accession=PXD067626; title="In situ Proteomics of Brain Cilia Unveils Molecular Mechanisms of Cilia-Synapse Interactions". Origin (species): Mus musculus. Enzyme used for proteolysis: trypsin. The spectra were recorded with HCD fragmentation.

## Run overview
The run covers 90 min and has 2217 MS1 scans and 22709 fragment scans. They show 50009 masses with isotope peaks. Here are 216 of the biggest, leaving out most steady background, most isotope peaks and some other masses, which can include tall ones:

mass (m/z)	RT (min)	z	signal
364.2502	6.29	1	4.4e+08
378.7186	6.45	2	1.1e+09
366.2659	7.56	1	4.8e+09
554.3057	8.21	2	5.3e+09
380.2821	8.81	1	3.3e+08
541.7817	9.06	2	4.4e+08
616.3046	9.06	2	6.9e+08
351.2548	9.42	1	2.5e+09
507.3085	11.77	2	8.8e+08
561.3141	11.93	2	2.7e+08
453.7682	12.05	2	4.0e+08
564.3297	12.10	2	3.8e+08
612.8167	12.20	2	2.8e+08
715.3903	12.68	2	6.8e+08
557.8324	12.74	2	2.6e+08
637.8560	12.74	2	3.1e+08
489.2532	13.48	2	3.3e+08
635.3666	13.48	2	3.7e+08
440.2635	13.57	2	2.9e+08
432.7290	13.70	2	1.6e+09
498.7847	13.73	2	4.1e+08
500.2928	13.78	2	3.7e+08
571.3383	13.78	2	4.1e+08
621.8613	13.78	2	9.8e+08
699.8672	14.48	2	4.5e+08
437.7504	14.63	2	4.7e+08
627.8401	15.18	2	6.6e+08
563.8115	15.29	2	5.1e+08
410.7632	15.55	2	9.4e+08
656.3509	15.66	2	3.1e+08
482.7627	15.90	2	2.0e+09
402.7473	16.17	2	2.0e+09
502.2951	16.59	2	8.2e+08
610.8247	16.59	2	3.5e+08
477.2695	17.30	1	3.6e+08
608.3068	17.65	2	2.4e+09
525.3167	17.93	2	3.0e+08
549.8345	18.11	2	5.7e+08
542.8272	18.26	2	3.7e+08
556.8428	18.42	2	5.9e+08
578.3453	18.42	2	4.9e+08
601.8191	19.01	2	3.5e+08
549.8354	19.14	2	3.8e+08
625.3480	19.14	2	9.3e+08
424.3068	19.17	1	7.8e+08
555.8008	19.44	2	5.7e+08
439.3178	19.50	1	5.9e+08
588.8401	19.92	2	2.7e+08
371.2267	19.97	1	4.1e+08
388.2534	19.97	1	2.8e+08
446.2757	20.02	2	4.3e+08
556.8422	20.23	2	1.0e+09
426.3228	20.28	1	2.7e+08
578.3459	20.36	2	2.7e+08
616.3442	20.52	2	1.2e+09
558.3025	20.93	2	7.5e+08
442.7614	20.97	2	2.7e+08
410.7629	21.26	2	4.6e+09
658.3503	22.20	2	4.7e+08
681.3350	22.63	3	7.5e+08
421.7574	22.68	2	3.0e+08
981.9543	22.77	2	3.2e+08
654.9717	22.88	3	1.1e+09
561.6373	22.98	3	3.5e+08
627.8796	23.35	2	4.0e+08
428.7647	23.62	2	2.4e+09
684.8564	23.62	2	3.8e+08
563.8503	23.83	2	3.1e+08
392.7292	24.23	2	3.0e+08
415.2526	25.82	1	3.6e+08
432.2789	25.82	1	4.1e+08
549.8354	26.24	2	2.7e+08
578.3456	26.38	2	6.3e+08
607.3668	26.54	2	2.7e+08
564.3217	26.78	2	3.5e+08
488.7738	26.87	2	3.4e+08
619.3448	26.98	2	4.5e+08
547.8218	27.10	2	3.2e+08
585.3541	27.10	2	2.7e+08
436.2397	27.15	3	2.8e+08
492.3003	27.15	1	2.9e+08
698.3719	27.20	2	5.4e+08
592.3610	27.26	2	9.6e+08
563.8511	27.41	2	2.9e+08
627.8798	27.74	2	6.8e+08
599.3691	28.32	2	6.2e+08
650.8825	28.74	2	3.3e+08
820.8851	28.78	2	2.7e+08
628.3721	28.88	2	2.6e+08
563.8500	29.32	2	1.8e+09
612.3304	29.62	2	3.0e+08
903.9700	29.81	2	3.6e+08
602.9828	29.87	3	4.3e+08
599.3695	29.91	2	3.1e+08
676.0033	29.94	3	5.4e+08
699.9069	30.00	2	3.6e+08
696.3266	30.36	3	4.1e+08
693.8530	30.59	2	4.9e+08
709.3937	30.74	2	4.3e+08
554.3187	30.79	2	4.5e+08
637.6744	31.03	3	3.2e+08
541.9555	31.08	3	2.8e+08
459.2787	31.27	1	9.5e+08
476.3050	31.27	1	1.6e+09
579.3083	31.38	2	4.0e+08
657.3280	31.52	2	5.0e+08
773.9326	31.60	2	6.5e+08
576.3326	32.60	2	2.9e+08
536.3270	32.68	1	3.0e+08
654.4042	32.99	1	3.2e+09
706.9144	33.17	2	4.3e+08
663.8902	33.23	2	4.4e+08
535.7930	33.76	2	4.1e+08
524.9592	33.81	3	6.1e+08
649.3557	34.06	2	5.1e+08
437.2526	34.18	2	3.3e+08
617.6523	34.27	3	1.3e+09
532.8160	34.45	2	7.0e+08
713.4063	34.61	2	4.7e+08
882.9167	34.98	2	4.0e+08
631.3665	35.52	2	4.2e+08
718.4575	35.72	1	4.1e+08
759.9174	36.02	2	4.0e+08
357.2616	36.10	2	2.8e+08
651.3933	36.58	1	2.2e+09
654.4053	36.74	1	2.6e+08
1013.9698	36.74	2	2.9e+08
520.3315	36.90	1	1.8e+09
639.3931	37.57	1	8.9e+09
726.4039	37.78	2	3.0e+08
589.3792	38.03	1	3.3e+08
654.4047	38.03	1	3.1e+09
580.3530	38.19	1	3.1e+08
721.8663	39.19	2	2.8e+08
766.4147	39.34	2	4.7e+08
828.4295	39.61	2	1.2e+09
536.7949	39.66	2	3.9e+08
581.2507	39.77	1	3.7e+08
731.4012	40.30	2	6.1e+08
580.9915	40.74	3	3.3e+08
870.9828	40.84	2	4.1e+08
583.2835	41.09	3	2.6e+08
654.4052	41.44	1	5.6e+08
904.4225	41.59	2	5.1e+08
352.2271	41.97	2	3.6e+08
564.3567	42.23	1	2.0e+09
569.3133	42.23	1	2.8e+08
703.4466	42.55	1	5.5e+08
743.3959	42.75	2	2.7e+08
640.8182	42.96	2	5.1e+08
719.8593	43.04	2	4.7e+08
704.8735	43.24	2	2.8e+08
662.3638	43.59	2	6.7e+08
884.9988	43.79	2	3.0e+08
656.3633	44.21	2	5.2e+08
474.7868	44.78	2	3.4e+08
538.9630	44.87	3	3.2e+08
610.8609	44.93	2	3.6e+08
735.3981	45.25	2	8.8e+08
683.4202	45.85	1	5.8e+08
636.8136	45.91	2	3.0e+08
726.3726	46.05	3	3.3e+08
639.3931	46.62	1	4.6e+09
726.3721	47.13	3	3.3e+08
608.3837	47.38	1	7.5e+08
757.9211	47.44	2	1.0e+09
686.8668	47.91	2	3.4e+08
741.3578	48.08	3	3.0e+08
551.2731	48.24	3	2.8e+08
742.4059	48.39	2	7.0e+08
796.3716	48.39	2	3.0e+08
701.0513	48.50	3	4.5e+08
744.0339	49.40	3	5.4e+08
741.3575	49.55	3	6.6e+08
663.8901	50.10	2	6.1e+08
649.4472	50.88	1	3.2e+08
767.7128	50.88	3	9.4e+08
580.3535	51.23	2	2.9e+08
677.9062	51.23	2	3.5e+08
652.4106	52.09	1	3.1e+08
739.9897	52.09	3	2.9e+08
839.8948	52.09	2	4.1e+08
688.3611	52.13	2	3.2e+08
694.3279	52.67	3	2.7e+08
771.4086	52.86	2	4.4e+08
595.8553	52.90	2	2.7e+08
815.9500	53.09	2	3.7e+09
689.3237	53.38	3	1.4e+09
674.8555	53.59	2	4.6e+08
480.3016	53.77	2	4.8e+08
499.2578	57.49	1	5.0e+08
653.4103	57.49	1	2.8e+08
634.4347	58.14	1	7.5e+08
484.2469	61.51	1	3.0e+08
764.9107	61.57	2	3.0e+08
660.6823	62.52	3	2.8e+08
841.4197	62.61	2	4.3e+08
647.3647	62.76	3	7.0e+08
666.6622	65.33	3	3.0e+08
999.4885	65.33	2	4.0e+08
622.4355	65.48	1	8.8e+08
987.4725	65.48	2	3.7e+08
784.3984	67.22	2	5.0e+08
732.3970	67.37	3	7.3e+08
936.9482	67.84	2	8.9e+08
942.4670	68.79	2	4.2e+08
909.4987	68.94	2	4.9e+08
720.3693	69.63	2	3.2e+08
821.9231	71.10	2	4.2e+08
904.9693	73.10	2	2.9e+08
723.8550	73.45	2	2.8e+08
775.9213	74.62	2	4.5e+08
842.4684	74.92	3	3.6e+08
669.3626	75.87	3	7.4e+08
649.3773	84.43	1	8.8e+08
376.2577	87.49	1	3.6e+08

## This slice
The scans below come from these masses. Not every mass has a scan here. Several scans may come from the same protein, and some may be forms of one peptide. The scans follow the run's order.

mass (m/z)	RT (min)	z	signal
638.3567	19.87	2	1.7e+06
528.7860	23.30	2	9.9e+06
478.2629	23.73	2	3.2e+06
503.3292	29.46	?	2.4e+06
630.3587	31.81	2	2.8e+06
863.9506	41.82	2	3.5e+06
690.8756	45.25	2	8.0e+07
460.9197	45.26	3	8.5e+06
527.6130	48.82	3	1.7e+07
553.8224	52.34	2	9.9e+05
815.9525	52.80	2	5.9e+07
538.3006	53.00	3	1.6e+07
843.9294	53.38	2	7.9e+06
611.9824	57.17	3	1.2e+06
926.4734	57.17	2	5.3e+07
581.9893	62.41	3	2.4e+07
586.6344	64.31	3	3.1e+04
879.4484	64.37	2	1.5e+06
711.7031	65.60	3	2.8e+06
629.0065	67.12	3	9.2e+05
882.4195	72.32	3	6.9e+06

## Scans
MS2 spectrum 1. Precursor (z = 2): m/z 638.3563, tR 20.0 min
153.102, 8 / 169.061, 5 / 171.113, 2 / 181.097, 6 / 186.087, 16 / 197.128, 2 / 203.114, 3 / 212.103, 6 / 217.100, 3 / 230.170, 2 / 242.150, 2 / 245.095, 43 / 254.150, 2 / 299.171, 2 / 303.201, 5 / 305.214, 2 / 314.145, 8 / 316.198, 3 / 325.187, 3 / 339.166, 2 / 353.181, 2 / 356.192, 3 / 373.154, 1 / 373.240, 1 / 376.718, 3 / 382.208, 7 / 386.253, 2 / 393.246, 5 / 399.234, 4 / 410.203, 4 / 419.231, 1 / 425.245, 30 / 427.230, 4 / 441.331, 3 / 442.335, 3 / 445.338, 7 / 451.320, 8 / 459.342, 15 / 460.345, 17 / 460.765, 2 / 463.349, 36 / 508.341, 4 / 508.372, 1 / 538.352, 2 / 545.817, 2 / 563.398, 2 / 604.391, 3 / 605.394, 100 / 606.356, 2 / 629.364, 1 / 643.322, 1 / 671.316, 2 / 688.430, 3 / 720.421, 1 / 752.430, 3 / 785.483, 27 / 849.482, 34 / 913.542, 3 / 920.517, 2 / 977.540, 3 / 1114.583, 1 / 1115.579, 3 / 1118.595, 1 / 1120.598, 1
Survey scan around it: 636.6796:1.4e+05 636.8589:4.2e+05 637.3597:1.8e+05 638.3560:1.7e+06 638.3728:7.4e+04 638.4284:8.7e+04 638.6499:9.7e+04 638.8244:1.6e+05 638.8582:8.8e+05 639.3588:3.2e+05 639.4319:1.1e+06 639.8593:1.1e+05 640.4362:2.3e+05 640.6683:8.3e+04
Peak identities: y(1) +K[+304.2071] = 451.32, y(2) +G = 508.34, y(3) +P = 605.39, y(4) +M[+15.9949] = 752.43, y(5) +P = 849.48, y(5)++ = 425.25, y(6) +A = 920.52, y(6)++ = 460.77, y(7) +G = 977.54, y(8)++ +I = 545.82, b(2) +GQ = 186.09, b(3) +I = 299.17, b(4) +G = 356.19, b(5) +A = 427.23, b(7) +PM[+15.9949] = 671.32, y(4)-CH4SO = 688.43, y(5)-CH4SO = 785.48, y(5)-CH4SO++ = 393.25, y(7)-CH4SO = 913.54, b(2)-NH3 = 169.06, b(4)-NH3 = 339.17, b(5)-NH3 = 410.20, a(5) = 399.23, a(7) = 643.32, parent-CH4SO++ = 606.36, int. IG = 171.11, int. PM[+15.9949]-CO = 217.10, int. QI = 242.15, int. PM[+15.9949] = 245.10, int. GAPM[+15.9949] = 373.15, whole tag = 305.21
Ranking:
- GQIGAPM[+15.9949]PGK[+304.2071] [99%]
From: Pyruvate carboxylase, mitochondrial (Pc, Q05920)

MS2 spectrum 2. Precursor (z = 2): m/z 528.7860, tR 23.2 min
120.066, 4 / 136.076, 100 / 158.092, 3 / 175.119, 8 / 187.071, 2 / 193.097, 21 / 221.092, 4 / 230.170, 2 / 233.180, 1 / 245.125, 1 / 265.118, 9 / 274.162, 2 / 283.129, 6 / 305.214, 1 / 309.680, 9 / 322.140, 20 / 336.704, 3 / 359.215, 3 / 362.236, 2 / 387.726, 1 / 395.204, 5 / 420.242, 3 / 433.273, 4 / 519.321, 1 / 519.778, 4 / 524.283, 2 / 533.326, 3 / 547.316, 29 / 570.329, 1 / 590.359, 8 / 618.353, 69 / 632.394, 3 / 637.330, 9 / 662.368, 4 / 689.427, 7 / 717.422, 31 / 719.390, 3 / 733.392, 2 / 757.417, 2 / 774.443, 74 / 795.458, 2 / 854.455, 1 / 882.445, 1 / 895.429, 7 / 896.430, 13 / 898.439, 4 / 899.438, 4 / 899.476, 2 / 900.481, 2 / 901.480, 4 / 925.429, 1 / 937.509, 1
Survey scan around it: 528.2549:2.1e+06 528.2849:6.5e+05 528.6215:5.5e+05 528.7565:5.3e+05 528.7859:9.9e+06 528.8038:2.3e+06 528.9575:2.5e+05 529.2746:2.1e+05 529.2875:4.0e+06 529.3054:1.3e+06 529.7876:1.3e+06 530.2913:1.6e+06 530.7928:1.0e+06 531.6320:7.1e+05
Peak identities: y(1) +T = 120.07, y(2) +Y = 283.13, b(1) +[+304.2071]-G = 362.24, b(2) +A = 433.27, b(3) +N = 547.32, b(4) +A = 618.35, b(5) +V = 717.42, b(6) +G = 774.44, b(7) +Y = 937.51, y(2)-H2O = 265.12, y(3)-H2O = 322.14, b(6)-NH3 = 757.42, a(3) = 519.32, a(4) = 590.36, a(5) = 689.43, parent-H2O++ = 519.78, int. GY-CO = 193.10, int. GY = 221.09, Y immonium = 136.08, whole tag = 305.21
Ranking:
- [+304.2071]-GANAVGYT [99%]
From: Pyruvate carboxylase, mitochondrial (Pc, Q05920)

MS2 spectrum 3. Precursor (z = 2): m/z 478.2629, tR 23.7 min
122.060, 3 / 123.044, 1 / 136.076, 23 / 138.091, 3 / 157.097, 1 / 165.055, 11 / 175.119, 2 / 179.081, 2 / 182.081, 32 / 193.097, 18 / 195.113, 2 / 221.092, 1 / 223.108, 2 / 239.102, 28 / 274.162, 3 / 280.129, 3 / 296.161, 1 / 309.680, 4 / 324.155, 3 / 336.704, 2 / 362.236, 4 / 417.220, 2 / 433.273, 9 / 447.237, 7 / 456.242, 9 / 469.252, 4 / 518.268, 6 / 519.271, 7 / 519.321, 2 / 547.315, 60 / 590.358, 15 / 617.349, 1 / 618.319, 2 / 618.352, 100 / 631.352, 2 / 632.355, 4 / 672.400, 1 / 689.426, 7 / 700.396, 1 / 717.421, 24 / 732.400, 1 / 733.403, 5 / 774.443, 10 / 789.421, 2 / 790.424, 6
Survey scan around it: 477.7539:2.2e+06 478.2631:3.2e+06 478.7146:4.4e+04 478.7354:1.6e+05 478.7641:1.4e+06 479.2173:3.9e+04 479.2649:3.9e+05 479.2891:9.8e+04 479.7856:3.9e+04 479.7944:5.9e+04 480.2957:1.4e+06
Relative to scan 2, this peptide measures about 101.05 Da lighter. The peaks in common include scan 2's b(1), b(2), b(3), b(4), b(5) and b(6). Moved by the same mass: that scan's y(2) to 182.08 (y(1) here).
Peak identities: y(1) +Y = 182.08, y(2) +G = 239.10, b(1) +[+304.2071]-G = 362.24, b(2) +A = 433.27, b(3) +N = 547.32, b(4) +A = 618.35, b(5) +V = 717.42, b(6) +G = 774.44, y(2)-H2O = 221.09, b(5)-NH3 = 700.40, a(3) = 519.32, a(4) = 590.36, a(5) = 689.43, parent-H2O++ = 469.25, int. VG = 157.10, Y immonium = 136.08
Ranking:
- [+304.2071]-GANAVGY [99%]
From: Pyruvate carboxylase, mitochondrial (Pc, Q05920)

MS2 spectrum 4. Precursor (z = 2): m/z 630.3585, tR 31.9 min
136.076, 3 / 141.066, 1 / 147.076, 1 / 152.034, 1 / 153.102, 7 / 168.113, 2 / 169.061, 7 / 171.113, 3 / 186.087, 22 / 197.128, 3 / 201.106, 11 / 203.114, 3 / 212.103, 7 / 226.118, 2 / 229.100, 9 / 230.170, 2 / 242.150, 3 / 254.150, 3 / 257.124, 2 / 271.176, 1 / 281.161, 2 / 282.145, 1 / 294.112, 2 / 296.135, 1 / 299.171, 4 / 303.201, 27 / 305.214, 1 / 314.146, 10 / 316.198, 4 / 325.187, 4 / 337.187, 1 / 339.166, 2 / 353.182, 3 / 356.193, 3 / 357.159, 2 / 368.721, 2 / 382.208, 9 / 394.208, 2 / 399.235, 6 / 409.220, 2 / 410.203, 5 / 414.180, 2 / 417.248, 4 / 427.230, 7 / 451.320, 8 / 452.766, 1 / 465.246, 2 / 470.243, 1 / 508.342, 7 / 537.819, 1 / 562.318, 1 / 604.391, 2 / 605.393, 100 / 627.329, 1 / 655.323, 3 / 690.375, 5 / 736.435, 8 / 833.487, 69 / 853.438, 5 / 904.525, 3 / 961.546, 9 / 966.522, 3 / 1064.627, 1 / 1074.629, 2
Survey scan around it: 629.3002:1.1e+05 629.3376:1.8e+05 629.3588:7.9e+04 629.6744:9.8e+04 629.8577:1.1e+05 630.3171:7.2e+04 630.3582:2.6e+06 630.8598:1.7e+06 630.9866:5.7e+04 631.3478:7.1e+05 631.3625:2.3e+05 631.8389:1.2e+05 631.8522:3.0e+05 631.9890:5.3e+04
Against scan 1, this peptide measures about 16.00 Da lighter. Shared peaks include that scan's b(2), b(3), b(4), b(5), y(1), y(2) and y(3). Shifted by that mass, divided by the ion's charge: scan 1's b(7) to 655.32, y(4) to 736.44, y(5) to 833.49, y(5)++ to 417.25, y(6) to 904.53.
Peak identities: y(1) +K[+304.2071] = 451.32, y(2) +G = 508.34, y(3) +P = 605.39, y(4) +M = 736.44, y(5) +P = 833.49, y(5)++ = 417.25, y(6) +A = 904.53, y(6)++ = 452.77, y(7) +G = 961.55, y(8) +I = 1074.63, y(8)++ = 537.82, b(2) +GQ = 186.09, b(3) +I = 299.17, b(4) +G = 356.19, b(5) +A = 427.23, b(7) +PM = 655.32, b(2)-NH3 = 169.06, b(3)-H2O = 281.16, b(3)-NH3 = 282.15, b(4)-NH3 = 339.17, b(5)-H2O = 409.22, b(5)-NH3 = 410.20, a(3) = 271.18, a(5) = 399.24, a(7) = 627.33, int. IG = 171.11, int. PM-CO = 201.11, int. GAP = 226.12, int. PM = 229.10, int. QI = 242.15, int. GAPM = 357.16, whole tag = 305.21
Ranking:
- GQIGAPMPGK[+304.2071] [99%]
From: Pyruvate carboxylase, mitochondrial (Pc, Q05920)

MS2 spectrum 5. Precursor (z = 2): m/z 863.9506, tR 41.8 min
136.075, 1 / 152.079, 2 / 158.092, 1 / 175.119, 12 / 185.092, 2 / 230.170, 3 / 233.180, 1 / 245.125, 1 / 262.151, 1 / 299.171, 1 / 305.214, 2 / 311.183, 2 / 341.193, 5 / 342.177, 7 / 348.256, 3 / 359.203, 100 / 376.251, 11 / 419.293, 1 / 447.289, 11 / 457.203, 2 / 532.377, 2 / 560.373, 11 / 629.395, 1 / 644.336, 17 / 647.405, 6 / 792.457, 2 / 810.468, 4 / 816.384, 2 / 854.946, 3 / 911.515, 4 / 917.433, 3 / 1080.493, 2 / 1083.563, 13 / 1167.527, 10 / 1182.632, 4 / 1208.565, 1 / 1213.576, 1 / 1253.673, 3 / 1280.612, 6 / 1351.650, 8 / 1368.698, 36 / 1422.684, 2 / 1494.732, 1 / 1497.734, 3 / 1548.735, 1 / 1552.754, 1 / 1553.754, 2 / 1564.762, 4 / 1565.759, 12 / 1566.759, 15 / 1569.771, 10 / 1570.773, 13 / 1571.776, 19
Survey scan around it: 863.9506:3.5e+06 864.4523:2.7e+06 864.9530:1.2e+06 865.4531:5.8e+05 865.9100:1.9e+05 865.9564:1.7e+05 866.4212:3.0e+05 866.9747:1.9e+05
Peak identities: y(1) +R = 175.12, y(2) +S = 262.15, y(3) +P = 359.20, y(6) +VAD = 644.34, y(8) +GD = 816.38, y(9) +T = 917.43, y(10) +Y = 1080.49, y(11) +S = 1167.53, y(12) +I = 1280.61, y(13) +A = 1351.65, b(1) +[+304.2071]-A = 376.25, b(2) +A = 447.29, b(3) +I = 560.37, b(4) +S = 647.41, b(5) +Y = 810.47, b(6) +T = 911.52, b(8) +GD = 1083.56, b(9) +V = 1182.63, b(10) +A = 1253.67, b(11) +D = 1368.70, y(1)-NH3 = 158.09, y(2)-NH3 = 245.13, y(3)-H2O = 341.19, y(3)-NH3 = 342.18, y(4)-NH3 = 457.20, b(4)-H2O = 629.40, b(5)-H2O = 792.46, a(1) = 348.26, a(2) = 419.29, a(3) = 532.38, parent-H2O++ = 854.95, int. PS = 185.09, Y immonium = 136.08, whole tag = 305.21
Ranking:
- [+304.2071]-AAISYTGDVADPSR [99%]
From: Pyruvate carboxylase, mitochondrial (Pc, Q05920)

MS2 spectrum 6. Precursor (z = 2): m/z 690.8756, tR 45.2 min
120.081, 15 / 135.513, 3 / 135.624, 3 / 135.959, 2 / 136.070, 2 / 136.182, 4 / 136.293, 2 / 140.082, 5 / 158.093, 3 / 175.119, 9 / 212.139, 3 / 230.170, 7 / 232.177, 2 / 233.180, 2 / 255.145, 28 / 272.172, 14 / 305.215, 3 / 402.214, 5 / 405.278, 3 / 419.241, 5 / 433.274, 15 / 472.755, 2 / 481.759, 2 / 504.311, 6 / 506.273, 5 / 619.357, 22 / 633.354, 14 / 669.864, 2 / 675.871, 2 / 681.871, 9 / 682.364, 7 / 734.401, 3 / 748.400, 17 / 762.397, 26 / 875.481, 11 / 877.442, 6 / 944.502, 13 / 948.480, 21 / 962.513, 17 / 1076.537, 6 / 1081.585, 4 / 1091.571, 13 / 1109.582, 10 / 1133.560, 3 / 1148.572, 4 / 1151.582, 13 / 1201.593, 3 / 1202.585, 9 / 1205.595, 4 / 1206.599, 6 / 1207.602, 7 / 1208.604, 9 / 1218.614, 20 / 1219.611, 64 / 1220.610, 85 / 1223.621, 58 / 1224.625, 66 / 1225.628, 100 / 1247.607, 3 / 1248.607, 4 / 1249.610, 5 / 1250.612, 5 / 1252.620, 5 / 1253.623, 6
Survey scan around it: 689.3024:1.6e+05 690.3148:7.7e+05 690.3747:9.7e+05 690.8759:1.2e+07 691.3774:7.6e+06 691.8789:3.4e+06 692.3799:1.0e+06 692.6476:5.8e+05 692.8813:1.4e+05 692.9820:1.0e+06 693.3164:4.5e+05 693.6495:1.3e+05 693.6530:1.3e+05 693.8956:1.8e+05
Peak identities: y(1) +R = 175.12, y(2) +P = 272.17, y(3) +F = 419.24, y(4) +S = 506.27, y(5) +L = 619.36, y(6) +E = 748.40, y(7) +E = 877.44, y(8) +A = 948.48, b(1) +[+304.2071]-Q = 433.27, b(2) +A = 504.31, b(3) +E = 633.35, b(4) +E = 762.40, b(5) +L = 875.48, b(6) +S = 962.51, b(7) +F = 1109.58, y(1)-NH3 = 158.09, y(2)-NH3 = 255.15, y(3)-NH3 = 402.21, b(6)-H2O = 944.50, b(7)-H2O = 1091.57, a(1) = 405.28, a(4) = 734.40, a(7) = 1081.59, parent-H2O++ = 681.87, parent-NH3++ = 682.36, F immonium = 120.08, whole tag = 305.22
Ranking:
- [+304.2071]-QAEELSFPR [99%]
From: Pyruvate carboxylase, mitochondrial (Pc, Q05920)

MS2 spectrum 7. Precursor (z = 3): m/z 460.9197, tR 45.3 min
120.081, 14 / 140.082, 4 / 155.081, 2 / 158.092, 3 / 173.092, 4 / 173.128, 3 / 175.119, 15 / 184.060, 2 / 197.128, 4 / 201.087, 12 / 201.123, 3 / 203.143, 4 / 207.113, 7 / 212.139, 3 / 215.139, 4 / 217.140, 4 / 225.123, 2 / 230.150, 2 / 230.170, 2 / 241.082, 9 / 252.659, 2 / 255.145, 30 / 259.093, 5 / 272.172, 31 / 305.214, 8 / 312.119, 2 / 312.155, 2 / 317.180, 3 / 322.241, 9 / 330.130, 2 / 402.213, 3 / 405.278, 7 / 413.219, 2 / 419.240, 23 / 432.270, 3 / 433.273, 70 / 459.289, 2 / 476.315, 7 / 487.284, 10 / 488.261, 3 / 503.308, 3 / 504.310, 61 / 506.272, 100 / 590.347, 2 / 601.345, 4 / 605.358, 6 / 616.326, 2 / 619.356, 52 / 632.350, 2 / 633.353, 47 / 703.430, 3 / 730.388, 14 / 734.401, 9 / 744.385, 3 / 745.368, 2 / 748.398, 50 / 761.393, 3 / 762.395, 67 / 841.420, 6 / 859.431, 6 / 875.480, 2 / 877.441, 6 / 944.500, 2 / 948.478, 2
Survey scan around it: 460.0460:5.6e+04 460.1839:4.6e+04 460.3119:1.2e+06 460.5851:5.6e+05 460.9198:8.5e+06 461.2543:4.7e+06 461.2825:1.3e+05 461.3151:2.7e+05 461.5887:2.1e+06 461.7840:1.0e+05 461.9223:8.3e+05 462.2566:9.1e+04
The same neutral mass as scan 6, in a different charge state and at about the same time. Recurring here: that scan's y(1), y(2), y(3), y(4), y(5), y(6), y(7) and y(8).
Peak identities: y(1) +R = 175.12, y(2) +P = 272.17, y(3) +F = 419.24, y(4) +S = 506.27, y(5) +L = 619.36, y(6) +E = 748.40, y(7) +E = 877.44, y(8) +A = 948.48, b(1) +[+304.2071]-Q = 433.27, b(2) +A = 504.31, b(3) +E = 633.35, b(4) +E = 762.40, b(5) +L = 875.48, y(1)-NH3 = 158.09, y(2)-NH3 = 255.15, y(3)-NH3 = 402.21, y(4)-H2O = 488.26, y(5)-H2O = 601.35, y(6)-H2O = 730.39, y(7)-H2O = 859.43, b(2)-NH3 = 487.28, b(3)-NH3 = 616.33, b(4)-H2O = 744.39, b(4)-NH3 = 745.37, b(6)-H2O = 944.50, a(1) = 405.28, a(2) = 476.32, a(3) = 605.36, a(4) = 734.40, int. AE-CO = 173.09, int. LS-CO = 173.13, int. AE = 201.09, int. LS = 201.12, int. EE-H2O = 241.08, int. EE = 259.09, int. AEE-H2O = 312.12, int. AEE = 330.13, F immonium = 120.08, whole tag = 305.21
Ranking:
- [+304.2071]-QAEELSFPR [99%]
From: Pyruvate carboxylase, mitochondrial (Pc, Q05920)

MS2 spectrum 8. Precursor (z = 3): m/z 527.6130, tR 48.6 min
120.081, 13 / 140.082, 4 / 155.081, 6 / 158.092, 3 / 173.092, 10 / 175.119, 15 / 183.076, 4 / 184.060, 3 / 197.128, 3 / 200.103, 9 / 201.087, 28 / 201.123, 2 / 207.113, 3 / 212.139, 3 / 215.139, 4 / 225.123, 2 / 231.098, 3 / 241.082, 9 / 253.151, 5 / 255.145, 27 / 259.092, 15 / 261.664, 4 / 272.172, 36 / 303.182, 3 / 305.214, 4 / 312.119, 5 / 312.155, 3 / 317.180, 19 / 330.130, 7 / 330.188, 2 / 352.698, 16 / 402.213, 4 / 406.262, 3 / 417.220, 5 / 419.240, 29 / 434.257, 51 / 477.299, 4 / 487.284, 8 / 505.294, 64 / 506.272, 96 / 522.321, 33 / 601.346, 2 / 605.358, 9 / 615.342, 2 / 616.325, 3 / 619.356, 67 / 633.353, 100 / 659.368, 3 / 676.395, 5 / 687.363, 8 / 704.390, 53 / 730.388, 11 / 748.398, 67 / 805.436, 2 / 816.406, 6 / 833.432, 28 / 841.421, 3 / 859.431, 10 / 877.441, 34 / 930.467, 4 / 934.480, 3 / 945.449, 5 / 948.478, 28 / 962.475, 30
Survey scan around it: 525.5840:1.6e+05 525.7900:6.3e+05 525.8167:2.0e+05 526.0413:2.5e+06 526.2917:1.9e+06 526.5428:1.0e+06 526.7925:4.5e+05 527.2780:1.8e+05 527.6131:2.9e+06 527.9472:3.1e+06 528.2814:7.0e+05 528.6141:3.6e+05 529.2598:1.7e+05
Compared with scan 7, the neutral mass is about 200.08 Da heavier. Recurring here: that scan's y(1), y(2), y(3), y(4), y(5), y(6), y(7) and y(8). Shifted by that mass: that scan's b(1) to 633.35 (b(3) here), b(2) to 704.39 (b(4) here), b(3) to 833.43 (b(5) here), b(4) to 962.48 (b(6) here).
Peak identities: y(1) +R = 175.12, y(2) +P = 272.17, y(3) +F = 419.24, y(4) +S = 506.27, y(5) +L = 619.36, y(6) +E = 748.40, y(7) +E = 877.44, y(8) +A = 948.48, b(1) +[+304.2071]-E = 434.26, b(2) +A = 505.29, b(3) +Q = 633.35, b(4) +A = 704.39, b(5) +E = 833.43, b(6) +E = 962.48, y(1)-NH3 = 158.09, y(2)-NH3 = 255.15, y(3)-NH3 = 402.21, y(5)-H2O = 601.35, y(6)-H2O = 730.39, y(7)-H2O = 859.43, y(8)-H2O = 930.47, b(2)-H2O = 487.28, b(3)-H2O = 615.34, b(3)-NH3 = 616.33, b(4)-NH3 = 687.36, b(5)-NH3 = 816.41, b(6)-NH3 = 945.45, a(1) = 406.26, a(2) = 477.30, a(3) = 605.36, a(4) = 676.40, a(5) = 805.44, a(6) = 934.48, int. AE-CO = 173.09, int. AE-H2O = 183.08, int. AQ = 200.10, int. AE = 201.09, int. LS = 201.12, int. EE-CO = 231.10, int. EE-H2O = 241.08, int. EE = 259.09, int. AEE-H2O = 312.12, int. AEE = 330.13, F immonium = 120.08, whole tag = 305.21
Ranking:
- [+304.2071]-EAQAEELSFPR [99%]
From: Pyruvate carboxylase, mitochondrial (Pc, Q05920)

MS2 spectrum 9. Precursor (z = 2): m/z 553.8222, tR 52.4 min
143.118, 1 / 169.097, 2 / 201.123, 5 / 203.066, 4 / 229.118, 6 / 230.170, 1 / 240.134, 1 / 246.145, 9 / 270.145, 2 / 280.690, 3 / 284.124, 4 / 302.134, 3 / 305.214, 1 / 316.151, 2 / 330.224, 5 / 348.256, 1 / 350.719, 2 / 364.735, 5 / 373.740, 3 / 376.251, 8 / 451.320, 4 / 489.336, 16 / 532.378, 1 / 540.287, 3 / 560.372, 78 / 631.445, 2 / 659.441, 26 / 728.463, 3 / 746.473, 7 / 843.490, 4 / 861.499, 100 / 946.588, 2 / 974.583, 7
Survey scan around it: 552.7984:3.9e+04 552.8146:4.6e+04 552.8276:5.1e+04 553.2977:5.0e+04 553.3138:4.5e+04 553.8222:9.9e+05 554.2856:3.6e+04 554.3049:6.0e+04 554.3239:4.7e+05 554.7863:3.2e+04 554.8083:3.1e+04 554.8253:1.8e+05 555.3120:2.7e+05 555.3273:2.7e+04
Peak identities: y(2) +LN = 246.15, b(1) +[+304.2071]-A = 376.25, b(2) +L = 489.34, b(3) +A = 560.37, b(4) +V = 659.44, b(5) +S = 746.47, b(6) +D = 861.50, b(7) +L = 974.58, y(2)-NH3 = 229.12, b(5)-H2O = 728.46, b(6)-H2O = 843.49, a(1) = 348.26, a(3) = 532.38, a(4) = 631.45, a(7) = 946.59, int. SD = 203.07, int. VSD-H2O = 284.12, int. VSD = 302.13, int. SDL = 316.15, whole tag = 305.21
Ranking:
- [+304.2071]-ALAVSDLN [99%]
From: Pyruvate carboxylase, mitochondrial (Pc, Q05920)

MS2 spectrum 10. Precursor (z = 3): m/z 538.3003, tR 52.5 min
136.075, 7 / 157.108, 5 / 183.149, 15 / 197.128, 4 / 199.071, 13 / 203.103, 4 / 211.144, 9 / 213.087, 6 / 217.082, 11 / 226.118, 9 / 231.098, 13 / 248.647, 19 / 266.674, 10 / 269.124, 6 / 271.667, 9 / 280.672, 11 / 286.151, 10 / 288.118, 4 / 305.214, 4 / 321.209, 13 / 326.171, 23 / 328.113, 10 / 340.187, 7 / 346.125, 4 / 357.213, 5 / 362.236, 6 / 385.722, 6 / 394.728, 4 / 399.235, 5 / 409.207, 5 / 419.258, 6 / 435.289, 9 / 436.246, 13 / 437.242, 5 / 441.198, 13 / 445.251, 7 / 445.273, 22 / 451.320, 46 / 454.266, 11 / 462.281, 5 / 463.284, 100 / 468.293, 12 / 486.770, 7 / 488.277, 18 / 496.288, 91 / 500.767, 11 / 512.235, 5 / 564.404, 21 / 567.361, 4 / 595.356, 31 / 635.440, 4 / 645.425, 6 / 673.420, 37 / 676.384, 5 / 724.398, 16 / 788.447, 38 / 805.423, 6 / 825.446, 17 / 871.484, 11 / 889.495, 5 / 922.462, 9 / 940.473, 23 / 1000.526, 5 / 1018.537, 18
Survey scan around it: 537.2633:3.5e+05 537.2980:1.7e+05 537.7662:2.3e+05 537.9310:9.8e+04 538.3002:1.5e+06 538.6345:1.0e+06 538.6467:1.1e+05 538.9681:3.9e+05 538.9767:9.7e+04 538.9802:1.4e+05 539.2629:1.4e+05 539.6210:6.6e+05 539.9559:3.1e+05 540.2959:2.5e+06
Peak identities: y(2) +E[-18.0106]R = 286.15, y(3) +L = 399.24, y(4) +P = 496.29, y(4)++ = 248.65, y(5) +V = 595.36, y(6) +E = 724.40, y(7) +T = 825.45, y(8) +D = 940.47, b(1) +[+304.2071]-G = 362.24, b(2) +T = 463.28, b(4) +PL = 673.42, b(5) +D = 788.45, b(6) +T = 889.50, b(7) +E = 1018.54, y(1)-H2O = 157.11, y(2)-NH3 = 269.12, y(8)-H2O = 922.46, b(2)-H2O = 445.27, b(6)-H2O = 871.48, b(7)-H2O = 1000.53, a(2) = 435.29, a(4) = 645.43, int. PL-CO = 183.15, int. VP = 197.13, int. DT-H2O = 199.07, int. TE-CO = 203.10, int. PL = 211.14, int. TE-H2O = 213.09, int. DT = 217.08, int. TE = 231.10, int. PLD = 326.17, int. DTE-H2O = 328.11, int. DTE = 346.13, whole tag = 305.21
Ranking:
- [+304.2071]-GTPLDTEVPLE[-18.0106]R [75%]
- anything else [25%]
From: Pyruvate carboxylase, mitochondrial (Pc, Q05920), if the peptide is right

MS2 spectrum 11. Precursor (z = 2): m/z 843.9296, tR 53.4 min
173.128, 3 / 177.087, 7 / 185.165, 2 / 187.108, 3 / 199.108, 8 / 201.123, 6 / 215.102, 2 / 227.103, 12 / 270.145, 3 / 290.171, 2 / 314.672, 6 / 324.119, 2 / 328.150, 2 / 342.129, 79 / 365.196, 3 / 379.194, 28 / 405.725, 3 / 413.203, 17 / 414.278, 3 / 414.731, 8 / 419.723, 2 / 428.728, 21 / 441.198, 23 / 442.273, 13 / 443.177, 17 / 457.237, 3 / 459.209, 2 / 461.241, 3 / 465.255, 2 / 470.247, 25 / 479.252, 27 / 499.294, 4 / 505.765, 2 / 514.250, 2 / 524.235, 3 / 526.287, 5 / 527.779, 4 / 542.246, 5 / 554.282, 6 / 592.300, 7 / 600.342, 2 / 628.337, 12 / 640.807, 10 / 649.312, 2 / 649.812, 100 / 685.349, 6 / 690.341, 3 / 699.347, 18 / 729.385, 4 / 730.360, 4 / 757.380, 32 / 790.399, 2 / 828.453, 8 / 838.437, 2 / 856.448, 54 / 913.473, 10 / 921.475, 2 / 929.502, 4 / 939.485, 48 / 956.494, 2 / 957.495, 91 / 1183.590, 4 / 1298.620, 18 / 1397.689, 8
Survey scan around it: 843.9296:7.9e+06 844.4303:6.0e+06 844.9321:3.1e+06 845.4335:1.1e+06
Peak identities: y(2) +SA = 177.09, y(3) +L = 290.17, y(7) = 730.36, b(1) +[+304.2071]-H = 442.27, b(2) +G = 499.29, b(3) +E = 628.34, b(4) +E = 757.38, b(5) +V = 856.45, b(6) +T = 957.50, b(6)++ = 479.25, b(7)++ +P = 527.78, b(8) +E = 1183.59, b(8)++ = 592.30, b(9) +D = 1298.62, b(9)++ = 649.81, b(10) +V = 1397.69, b(10)++ = 699.35, b(5)-H2O = 838.44, b(6)-H2O = 939.49, b(6)-H2O++ = 470.25, b(9)-H2O++ = 640.81, b(10)-H2O++ = 690.34, b(12)-H2O++ = 790.40, a(1) = 414.28, a(3) = 600.34, a(4) = 729.39, a(5) = 828.45, a(6) = 929.50, int. VT-CO = 173.13, int. DV-CO = 187.11, int. TP = 199.11, int. VT = 201.12, int. DV = 215.10, int. PE = 227.10, int. PED-H2O = 324.12, int. TPE = 328.15, int. PED = 342.13, int. PEDV = 441.20, int. TPED = 443.18, int. EEVT = 459.21, int. PEDVL = 554.28
Ranking:
- [+304.2071]-HGEEVTPEDVLSA [99%]
From: Pyruvate carboxylase, mitochondrial (Pc, Q05920)

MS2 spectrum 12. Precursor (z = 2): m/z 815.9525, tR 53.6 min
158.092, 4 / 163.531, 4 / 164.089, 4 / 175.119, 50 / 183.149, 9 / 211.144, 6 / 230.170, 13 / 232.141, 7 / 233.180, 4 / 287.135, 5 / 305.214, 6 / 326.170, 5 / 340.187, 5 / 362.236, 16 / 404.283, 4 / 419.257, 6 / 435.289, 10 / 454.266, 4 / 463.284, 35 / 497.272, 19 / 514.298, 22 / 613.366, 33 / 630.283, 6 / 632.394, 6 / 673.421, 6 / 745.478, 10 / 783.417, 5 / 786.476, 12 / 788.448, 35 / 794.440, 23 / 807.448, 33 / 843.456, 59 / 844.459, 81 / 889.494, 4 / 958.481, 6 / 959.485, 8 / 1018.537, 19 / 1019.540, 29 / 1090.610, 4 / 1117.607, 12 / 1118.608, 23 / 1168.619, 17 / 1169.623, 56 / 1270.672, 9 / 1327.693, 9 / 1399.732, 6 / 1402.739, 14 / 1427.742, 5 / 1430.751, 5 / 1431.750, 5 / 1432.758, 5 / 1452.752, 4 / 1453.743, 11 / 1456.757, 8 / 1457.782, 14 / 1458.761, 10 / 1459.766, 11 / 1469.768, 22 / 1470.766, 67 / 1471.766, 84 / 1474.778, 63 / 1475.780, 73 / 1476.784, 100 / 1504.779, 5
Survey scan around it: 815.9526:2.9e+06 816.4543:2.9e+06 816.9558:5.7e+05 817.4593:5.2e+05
Peak identities: y(1) +R = 175.12, y(4) +PLE = 514.30, y(5) +V = 613.37, y(7) +TE = 843.46, y(8) +D = 958.48, y(10) +PL = 1168.62, b(1) +[+304.2071]-G = 362.24, b(2) +T = 463.28, b(4) +PL = 673.42, b(5) +D = 788.45, b(6) +T = 889.49, b(7) +E = 1018.54, b(8) +V = 1117.61, y(1)-NH3 = 158.09, y(2)-NH3 = 287.14, y(4)-NH3 = 497.27, a(2) = 435.29, int. PLD = 326.17, int. PLE = 340.19, whole tag = 305.21
Ranking:
- [+304.2071]-GTPLDTEVPLER [99%]
From: Pyruvate carboxylase, mitochondrial (Pc, Q05920)

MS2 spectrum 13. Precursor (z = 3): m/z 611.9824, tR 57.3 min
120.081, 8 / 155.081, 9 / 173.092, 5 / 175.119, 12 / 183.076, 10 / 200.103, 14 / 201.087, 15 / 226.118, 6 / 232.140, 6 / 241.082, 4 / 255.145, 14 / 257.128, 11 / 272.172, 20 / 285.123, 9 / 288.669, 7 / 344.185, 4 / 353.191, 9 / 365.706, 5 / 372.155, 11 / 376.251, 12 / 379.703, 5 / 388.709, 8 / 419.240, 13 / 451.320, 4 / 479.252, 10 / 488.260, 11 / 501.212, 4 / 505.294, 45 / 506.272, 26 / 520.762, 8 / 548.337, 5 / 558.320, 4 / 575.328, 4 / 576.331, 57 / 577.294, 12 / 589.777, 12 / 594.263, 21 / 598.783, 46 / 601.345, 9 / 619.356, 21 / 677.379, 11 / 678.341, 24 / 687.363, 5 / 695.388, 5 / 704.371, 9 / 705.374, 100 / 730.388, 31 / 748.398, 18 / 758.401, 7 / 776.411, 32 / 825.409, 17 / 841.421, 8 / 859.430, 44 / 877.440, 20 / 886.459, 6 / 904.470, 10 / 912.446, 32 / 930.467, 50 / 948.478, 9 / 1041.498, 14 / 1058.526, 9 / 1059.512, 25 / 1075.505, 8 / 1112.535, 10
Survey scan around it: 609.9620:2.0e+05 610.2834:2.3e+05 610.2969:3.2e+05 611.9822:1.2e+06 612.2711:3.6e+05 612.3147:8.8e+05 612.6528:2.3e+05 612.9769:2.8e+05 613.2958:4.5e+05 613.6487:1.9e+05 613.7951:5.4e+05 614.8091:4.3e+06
Against scan 8, this peptide measures about 253.11 Da heavier. Shared peaks include scan 8's y(1), y(2), y(3), y(4), y(5) and y(6).
Peak identities: y(1) +R = 175.12, y(2) +P = 272.17, y(3) +F = 419.24, y(4) +S = 506.27, y(5) +L = 619.36, y(6) +E = 748.40, y(7) +E[-18.0106] = 859.43, y(8) +A = 930.47, y(9) +Q = 1058.53, b(1) +[+304.2071]-A = 376.25, b(2) +E = 505.29, b(3) +A = 576.33, b(4) +E = 705.37, b(5) +A = 776.41, b(6) +Q = 904.47, y(2)-NH3 = 255.15, y(4)-H2O = 488.26, y(5)-H2O = 601.35, y(6)-H2O = 730.39, y(7)-H2O = 841.42, y(9)-NH3 = 1041.50, y(9)-H2O++ = 520.76, y(10)-NH3 = 1112.54, b(3)-H2O = 558.32, b(4)-H2O = 687.36, b(5)-H2O = 758.40, b(6)-H2O = 886.46, a(3) = 548.34, a(4) = 677.38, int. AE[-18.0106]-CO = 155.08, int. EA-CO = 173.09, int. AE[-18.0106] = 183.08, int. AQ = 200.10, int. EA = 201.09, int. E[-18.0106]E = 241.08, F immonium = 120.08
Ranking:
- [+304.2071]-AEAEAQAE[-18.0106]ELSFPR [75%]
- [+304.2071]-AEAEAQAEE[-18.0106]LSFPR [10%]
- anything else [15%]
Same sequence; the site is what is uncertain.
From: Pyruvate carboxylase, mitochondrial (Pc, Q05920)

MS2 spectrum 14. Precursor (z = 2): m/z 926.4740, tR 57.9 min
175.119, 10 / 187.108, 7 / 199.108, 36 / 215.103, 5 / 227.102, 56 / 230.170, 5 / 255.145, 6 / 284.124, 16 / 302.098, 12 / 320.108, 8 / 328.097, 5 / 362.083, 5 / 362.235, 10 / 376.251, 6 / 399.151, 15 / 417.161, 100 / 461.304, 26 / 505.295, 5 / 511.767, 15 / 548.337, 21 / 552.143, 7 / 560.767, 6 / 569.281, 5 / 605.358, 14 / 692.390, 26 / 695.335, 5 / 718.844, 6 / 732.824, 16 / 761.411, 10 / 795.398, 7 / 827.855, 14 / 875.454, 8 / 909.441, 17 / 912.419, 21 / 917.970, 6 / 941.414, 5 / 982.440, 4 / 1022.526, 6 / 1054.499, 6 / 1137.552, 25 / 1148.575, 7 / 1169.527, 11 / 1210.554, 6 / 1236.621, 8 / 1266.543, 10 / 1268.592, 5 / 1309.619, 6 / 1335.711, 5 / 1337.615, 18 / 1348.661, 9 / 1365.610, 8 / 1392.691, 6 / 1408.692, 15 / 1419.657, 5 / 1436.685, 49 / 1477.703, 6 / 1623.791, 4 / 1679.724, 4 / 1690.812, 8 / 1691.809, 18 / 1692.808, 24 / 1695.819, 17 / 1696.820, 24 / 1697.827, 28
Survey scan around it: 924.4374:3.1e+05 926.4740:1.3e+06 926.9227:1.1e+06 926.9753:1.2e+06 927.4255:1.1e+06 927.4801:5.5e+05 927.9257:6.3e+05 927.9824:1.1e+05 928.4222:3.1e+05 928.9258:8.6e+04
Peak identities: y(1) +R = 175.12, b(1) +[+304.2071]-A = 376.25, b(2) +E = 505.30, y(2)-NH3 = 255.15, a(3) = 548.34, parent-NH3++ = 917.97
Ranking:
- [+304.2071]-AEAEAQAEELSFPR [60%]
- anything else [40%]
From: Pyruvate carboxylase, mitochondrial (Pc, Q05920), if the peptide is right

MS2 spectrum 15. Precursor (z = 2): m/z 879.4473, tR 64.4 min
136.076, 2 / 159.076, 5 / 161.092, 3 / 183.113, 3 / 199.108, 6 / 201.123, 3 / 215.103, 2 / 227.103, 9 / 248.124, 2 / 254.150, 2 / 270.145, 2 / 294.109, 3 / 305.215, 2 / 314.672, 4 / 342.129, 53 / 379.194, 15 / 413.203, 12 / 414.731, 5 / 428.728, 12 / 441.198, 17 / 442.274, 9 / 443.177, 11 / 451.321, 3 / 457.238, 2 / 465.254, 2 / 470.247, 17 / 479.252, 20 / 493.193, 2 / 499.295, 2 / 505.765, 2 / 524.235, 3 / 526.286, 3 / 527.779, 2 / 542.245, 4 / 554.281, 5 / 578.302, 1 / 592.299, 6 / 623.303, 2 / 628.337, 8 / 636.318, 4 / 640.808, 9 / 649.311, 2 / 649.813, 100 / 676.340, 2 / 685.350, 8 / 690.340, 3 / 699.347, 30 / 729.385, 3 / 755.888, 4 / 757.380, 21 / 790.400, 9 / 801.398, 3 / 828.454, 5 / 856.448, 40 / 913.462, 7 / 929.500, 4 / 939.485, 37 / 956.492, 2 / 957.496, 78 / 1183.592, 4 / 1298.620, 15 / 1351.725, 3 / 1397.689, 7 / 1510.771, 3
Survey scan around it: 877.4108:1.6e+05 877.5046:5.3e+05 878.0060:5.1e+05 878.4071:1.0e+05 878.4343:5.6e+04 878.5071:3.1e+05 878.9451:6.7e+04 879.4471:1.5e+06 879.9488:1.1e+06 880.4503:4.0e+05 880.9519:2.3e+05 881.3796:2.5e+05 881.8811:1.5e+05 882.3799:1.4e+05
Relative to scan 11, the neutral mass is about 71.04 Da heavier. Shared peaks include scan 11's b(6), b(7)++, b(8), b(8)++, b(9), b(9)++, b(10) and b(10)++. Shifted by that mass: scan 11's y(2) to 248.12 (y(3) here), y(7) to 801.40 (y(8) here).
Peak identities: y(2) +AA = 161.09, y(3) +S = 248.12, y(8) = 801.40, b(1) +[+304.2071]-H = 442.27, b(2) +G = 499.30, b(3) +E = 628.34, b(4) +E = 757.38, b(5) +V = 856.45, b(6) +T = 957.50, b(7)++ +P = 527.78, b(8) +E = 1183.59, b(8)++ = 592.30, b(9) +D = 1298.62, b(9)++ = 649.81, b(10) +V = 1397.69, b(10)++ = 699.35, b(11) +L = 1510.77, b(11)++ = 755.89, b(6)-H2O = 939.49, b(9)-H2O++ = 640.81, b(10)-H2O++ = 690.34, b(12)-H2O++ = 790.40, a(4) = 729.39, a(5) = 828.45, a(6) = 929.50, int. SA = 159.08, int. VT-H2O = 183.11, int. TP = 199.11, int. VT = 201.12, int. DV = 215.10, int. PE = 227.10, int. PED = 342.13, int. PEDV = 441.20, int. TPED = 443.18, int. PEDVL = 554.28, whole tag = 305.22
Ranking:
- [+304.2071]-HGEEVTPEDVLSAA [99%]
From: Pyruvate carboxylase, mitochondrial (Pc, Q05920)

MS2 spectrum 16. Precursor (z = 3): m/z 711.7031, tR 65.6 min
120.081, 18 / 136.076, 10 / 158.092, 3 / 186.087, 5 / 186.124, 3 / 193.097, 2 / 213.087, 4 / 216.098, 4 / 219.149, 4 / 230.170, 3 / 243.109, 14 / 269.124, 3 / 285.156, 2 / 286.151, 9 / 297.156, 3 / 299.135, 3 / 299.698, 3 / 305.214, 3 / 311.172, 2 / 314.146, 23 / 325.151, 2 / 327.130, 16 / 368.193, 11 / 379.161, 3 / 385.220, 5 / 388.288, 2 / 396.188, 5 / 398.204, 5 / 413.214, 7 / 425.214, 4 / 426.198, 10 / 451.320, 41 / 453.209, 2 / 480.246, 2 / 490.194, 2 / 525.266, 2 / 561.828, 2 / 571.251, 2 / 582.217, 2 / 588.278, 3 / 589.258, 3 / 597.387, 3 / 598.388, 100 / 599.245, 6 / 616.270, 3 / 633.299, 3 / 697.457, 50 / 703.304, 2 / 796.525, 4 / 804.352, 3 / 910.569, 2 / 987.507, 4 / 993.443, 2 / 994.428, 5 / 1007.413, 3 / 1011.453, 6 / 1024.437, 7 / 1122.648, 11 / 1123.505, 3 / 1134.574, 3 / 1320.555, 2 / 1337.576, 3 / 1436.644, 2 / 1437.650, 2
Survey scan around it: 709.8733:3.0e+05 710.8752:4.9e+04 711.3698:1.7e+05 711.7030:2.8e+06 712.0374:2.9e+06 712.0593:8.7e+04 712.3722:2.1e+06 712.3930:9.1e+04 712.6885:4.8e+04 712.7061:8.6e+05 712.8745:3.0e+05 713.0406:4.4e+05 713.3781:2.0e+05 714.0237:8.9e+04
Peak identities: y(1) +K[+304.2071] = 451.32, y(2) +F = 598.39, y(2)++ = 299.70, y(3) +V = 697.46, y(4) +V = 796.53, y(5) +N = 910.57, y(7) +PD = 1122.65, y(7)++ = 561.83, b(3) +GAN = 243.11, b(4) +A = 314.15, b(5) +V = 413.21, b(7) +GY = 633.30, b(10) +TNY = 1011.45, b(13) +PDN = 1337.58, b(14) +V = 1436.64, b(5)-NH3 = 396.19, b(6)-NH3 = 453.21, b(7)-NH3 = 616.27, b(10)-H2O = 993.44, b(10)-NH3 = 994.43, b(13)-NH3 = 1320.56, a(4) = 286.15, a(5) = 385.22, int. AN-CO = 158.09, int. AN = 186.09, int. PD = 213.09, int. TN = 216.10, int. NAV = 285.16, int. PDN = 327.13, int. YTN = 379.16, int. PDNV = 426.20, int. NYPD = 490.19, int. PDNVV = 525.27, F immonium = 120.08, Y immonium = 136.08, whole tag = 305.21, b(14) 13C = 1437.65
Ranking:
- GANAVGYTNYPDNVVFK[+304.2071] [99%]
From: Pyruvate carboxylase, mitochondrial (Pc, Q05920)

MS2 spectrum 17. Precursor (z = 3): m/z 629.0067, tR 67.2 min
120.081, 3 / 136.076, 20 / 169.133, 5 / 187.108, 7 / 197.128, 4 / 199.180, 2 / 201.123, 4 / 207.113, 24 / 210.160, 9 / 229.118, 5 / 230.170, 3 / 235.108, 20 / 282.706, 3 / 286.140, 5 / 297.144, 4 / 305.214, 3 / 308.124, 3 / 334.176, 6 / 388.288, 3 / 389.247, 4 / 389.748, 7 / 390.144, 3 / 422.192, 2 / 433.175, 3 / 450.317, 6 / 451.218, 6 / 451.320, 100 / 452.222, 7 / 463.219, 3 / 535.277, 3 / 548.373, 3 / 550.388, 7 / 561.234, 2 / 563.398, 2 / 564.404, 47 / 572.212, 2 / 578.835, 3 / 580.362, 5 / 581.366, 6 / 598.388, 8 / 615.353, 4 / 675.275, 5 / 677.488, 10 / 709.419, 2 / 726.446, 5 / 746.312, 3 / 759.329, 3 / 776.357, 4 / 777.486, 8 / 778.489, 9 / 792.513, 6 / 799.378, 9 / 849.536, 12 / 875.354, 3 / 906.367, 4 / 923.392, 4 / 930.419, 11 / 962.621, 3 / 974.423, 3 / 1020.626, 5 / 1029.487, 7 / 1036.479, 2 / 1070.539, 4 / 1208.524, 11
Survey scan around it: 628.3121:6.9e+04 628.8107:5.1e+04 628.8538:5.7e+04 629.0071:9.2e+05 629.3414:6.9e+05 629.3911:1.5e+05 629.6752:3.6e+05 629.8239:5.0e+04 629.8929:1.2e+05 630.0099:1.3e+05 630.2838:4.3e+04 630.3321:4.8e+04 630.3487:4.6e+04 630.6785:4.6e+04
Peak identities: y(1) +K[+304.2071] = 451.32, y(2) +I = 564.40, y(2)++ = 282.71, y(3) +L = 677.49, y(4) +D = 792.51, y(5) +G = 849.54, y(6) +L = 962.62, b(2) +AY = 235.11, b(3) +V = 334.18, b(4) +E = 463.22, b(7) +ANQ = 776.36, b(8) +M[+15.9949] = 923.39, b(9) +L = 1036.48, b(11) +GD = 1208.52, b(7)-NH3 = 759.33, b(8)-NH3 = 906.37, a(2) = 207.11, int. VE-CO = 201.12, int. VE = 229.12, int. LGD = 286.14, int. NQM[+15.9949] = 390.14, int. M[+15.9949]LGD = 433.18, Y immonium = 136.08, whole tag = 305.21
Ranking:
- AYVEANQM[+15.9949]LGDLIK[+304.2071] [99%]
From: Pyruvate carboxylase, mitochondrial (Pc, Q05920)

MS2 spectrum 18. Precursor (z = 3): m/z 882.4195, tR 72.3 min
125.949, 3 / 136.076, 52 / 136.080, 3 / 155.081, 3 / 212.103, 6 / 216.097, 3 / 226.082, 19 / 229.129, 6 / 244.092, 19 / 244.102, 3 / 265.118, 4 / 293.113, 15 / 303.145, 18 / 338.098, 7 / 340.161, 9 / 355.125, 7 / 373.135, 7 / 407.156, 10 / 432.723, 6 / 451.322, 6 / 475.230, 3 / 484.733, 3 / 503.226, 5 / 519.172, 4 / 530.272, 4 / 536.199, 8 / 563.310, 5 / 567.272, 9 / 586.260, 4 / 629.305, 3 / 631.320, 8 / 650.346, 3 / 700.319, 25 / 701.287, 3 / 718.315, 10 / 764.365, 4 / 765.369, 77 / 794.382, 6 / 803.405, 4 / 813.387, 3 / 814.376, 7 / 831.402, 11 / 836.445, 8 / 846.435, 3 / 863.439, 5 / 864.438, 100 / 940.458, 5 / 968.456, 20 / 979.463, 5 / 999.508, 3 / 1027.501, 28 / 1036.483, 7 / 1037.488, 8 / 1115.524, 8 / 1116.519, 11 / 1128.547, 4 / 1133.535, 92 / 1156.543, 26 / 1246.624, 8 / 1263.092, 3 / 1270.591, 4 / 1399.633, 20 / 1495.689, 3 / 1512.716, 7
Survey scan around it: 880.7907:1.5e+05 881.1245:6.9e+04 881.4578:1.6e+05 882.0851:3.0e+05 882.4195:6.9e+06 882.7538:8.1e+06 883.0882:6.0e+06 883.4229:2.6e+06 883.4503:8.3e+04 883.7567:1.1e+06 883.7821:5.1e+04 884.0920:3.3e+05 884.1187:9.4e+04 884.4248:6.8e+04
Peak identities: y(2) +HF = 303.15, y(4) +NL = 530.27, y(5) +T = 631.32, y(6) +Y = 794.38, y(8) +GQ = 979.46, y(9) +G = 1036.48, y(10) +P = 1133.54, y(10)++ = 567.27, y(11) +I = 1246.62, b(3) +[+304.2071]-SGN = 563.31, b(4) +S = 650.35, b(5) +D = 765.37, b(6) +V = 864.44, b(7) +Y = 1027.50, b(8) +E = 1156.54, b(9) +N = 1270.59, b(10) +E = 1399.63, b(11) +I = 1512.72, y(10)-H2O = 1115.52, y(10)-NH3 = 1116.52, b(6)-H2O = 846.44, b(11)-NH3 = 1495.69, a(6) = 836.45, a(7) = 999.51, a(8) = 1128.55, int. PG = 155.08, int. PGG = 212.10, int. TN = 216.10, int. EN-H2O = 226.08, int. EN = 244.09, int. YT = 265.12, int. YE = 293.11, int. PGGQ = 340.16, int. ENE-H2O = 355.13, int. ENE = 373.14, int. YEN = 407.16, int. PGGQY = 503.23, int. YENE = 536.20, Y immonium = 136.08, y(9) 13C = 1037.49
Ranking:
- [+304.2071]-SGNSDVYENEIPGGQYTNLHF [99%]
From: Pyruvate carboxylase, mitochondrial (Pc, Q05920)

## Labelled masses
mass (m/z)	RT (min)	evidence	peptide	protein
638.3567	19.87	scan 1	GQIGAPM[+15.9949]PGK[+304.2071]	Pc
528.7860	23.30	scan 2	[+304.2071]-GANAVGYT	Pc
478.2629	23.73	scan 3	[+304.2071]-GANAVGY	Pc
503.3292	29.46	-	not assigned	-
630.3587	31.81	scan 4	GQIGAPMPGK[+304.2071]	Pc
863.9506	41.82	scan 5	[+304.2071]-AAISYTGDVADPSR	Pc
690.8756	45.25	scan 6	[+304.2071]-QAEELSFPR	Pc
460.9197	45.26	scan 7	[+304.2071]-QAEELSFPR	Pc
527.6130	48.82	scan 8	[+304.2071]-EAQAEELSFPR	Pc
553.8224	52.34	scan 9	[+304.2071]-ALAVSDLN	Pc
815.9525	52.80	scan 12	[+304.2071]-GTPLDTEVPLER	Pc
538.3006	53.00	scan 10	[+304.2071]-GTPLDTEVPLE[-18.0106]R (uncertain)	Pc, if the peptide is right
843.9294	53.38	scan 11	[+304.2071]-HGEEVTPEDVLSA	Pc
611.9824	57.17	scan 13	[+304.2071]-AEAEAQAE[-18.0106]ELSFPR (site uncertain)	Pc
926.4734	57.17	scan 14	[+304.2071]-AEAEAQAEELSFPR (uncertain)	Pc, if the peptide is right
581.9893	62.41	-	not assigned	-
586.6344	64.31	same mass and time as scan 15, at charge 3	[+304.2071]-HGEEVTPEDVLSAA	Pc
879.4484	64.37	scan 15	[+304.2071]-HGEEVTPEDVLSAA	Pc
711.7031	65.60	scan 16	GANAVGYTNYPDNVVFK[+304.2071]	Pc
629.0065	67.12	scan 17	AYVEANQM[+15.9949]LGDLIK[+304.2071]	Pc
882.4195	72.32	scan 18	[+304.2071]-SGNSDVYENEIPGGQYTNLHF	Pc

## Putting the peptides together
- Scans 1, 2, 3, 4, 5, 6, 7, 8, 9, 11, 12, 13, 15, 16, 17 and 18: 14 peptides of Pyruvate carboxylase, mitochondrial (Pc, Q05920). These scans cover residues 645-661, 702-715, 819-830, 856-876, 893-906, 929-942, 998-1011, 1062-1069 and 1110-1119 of its 1178 residues. Scans 10 and 14 may belong here too.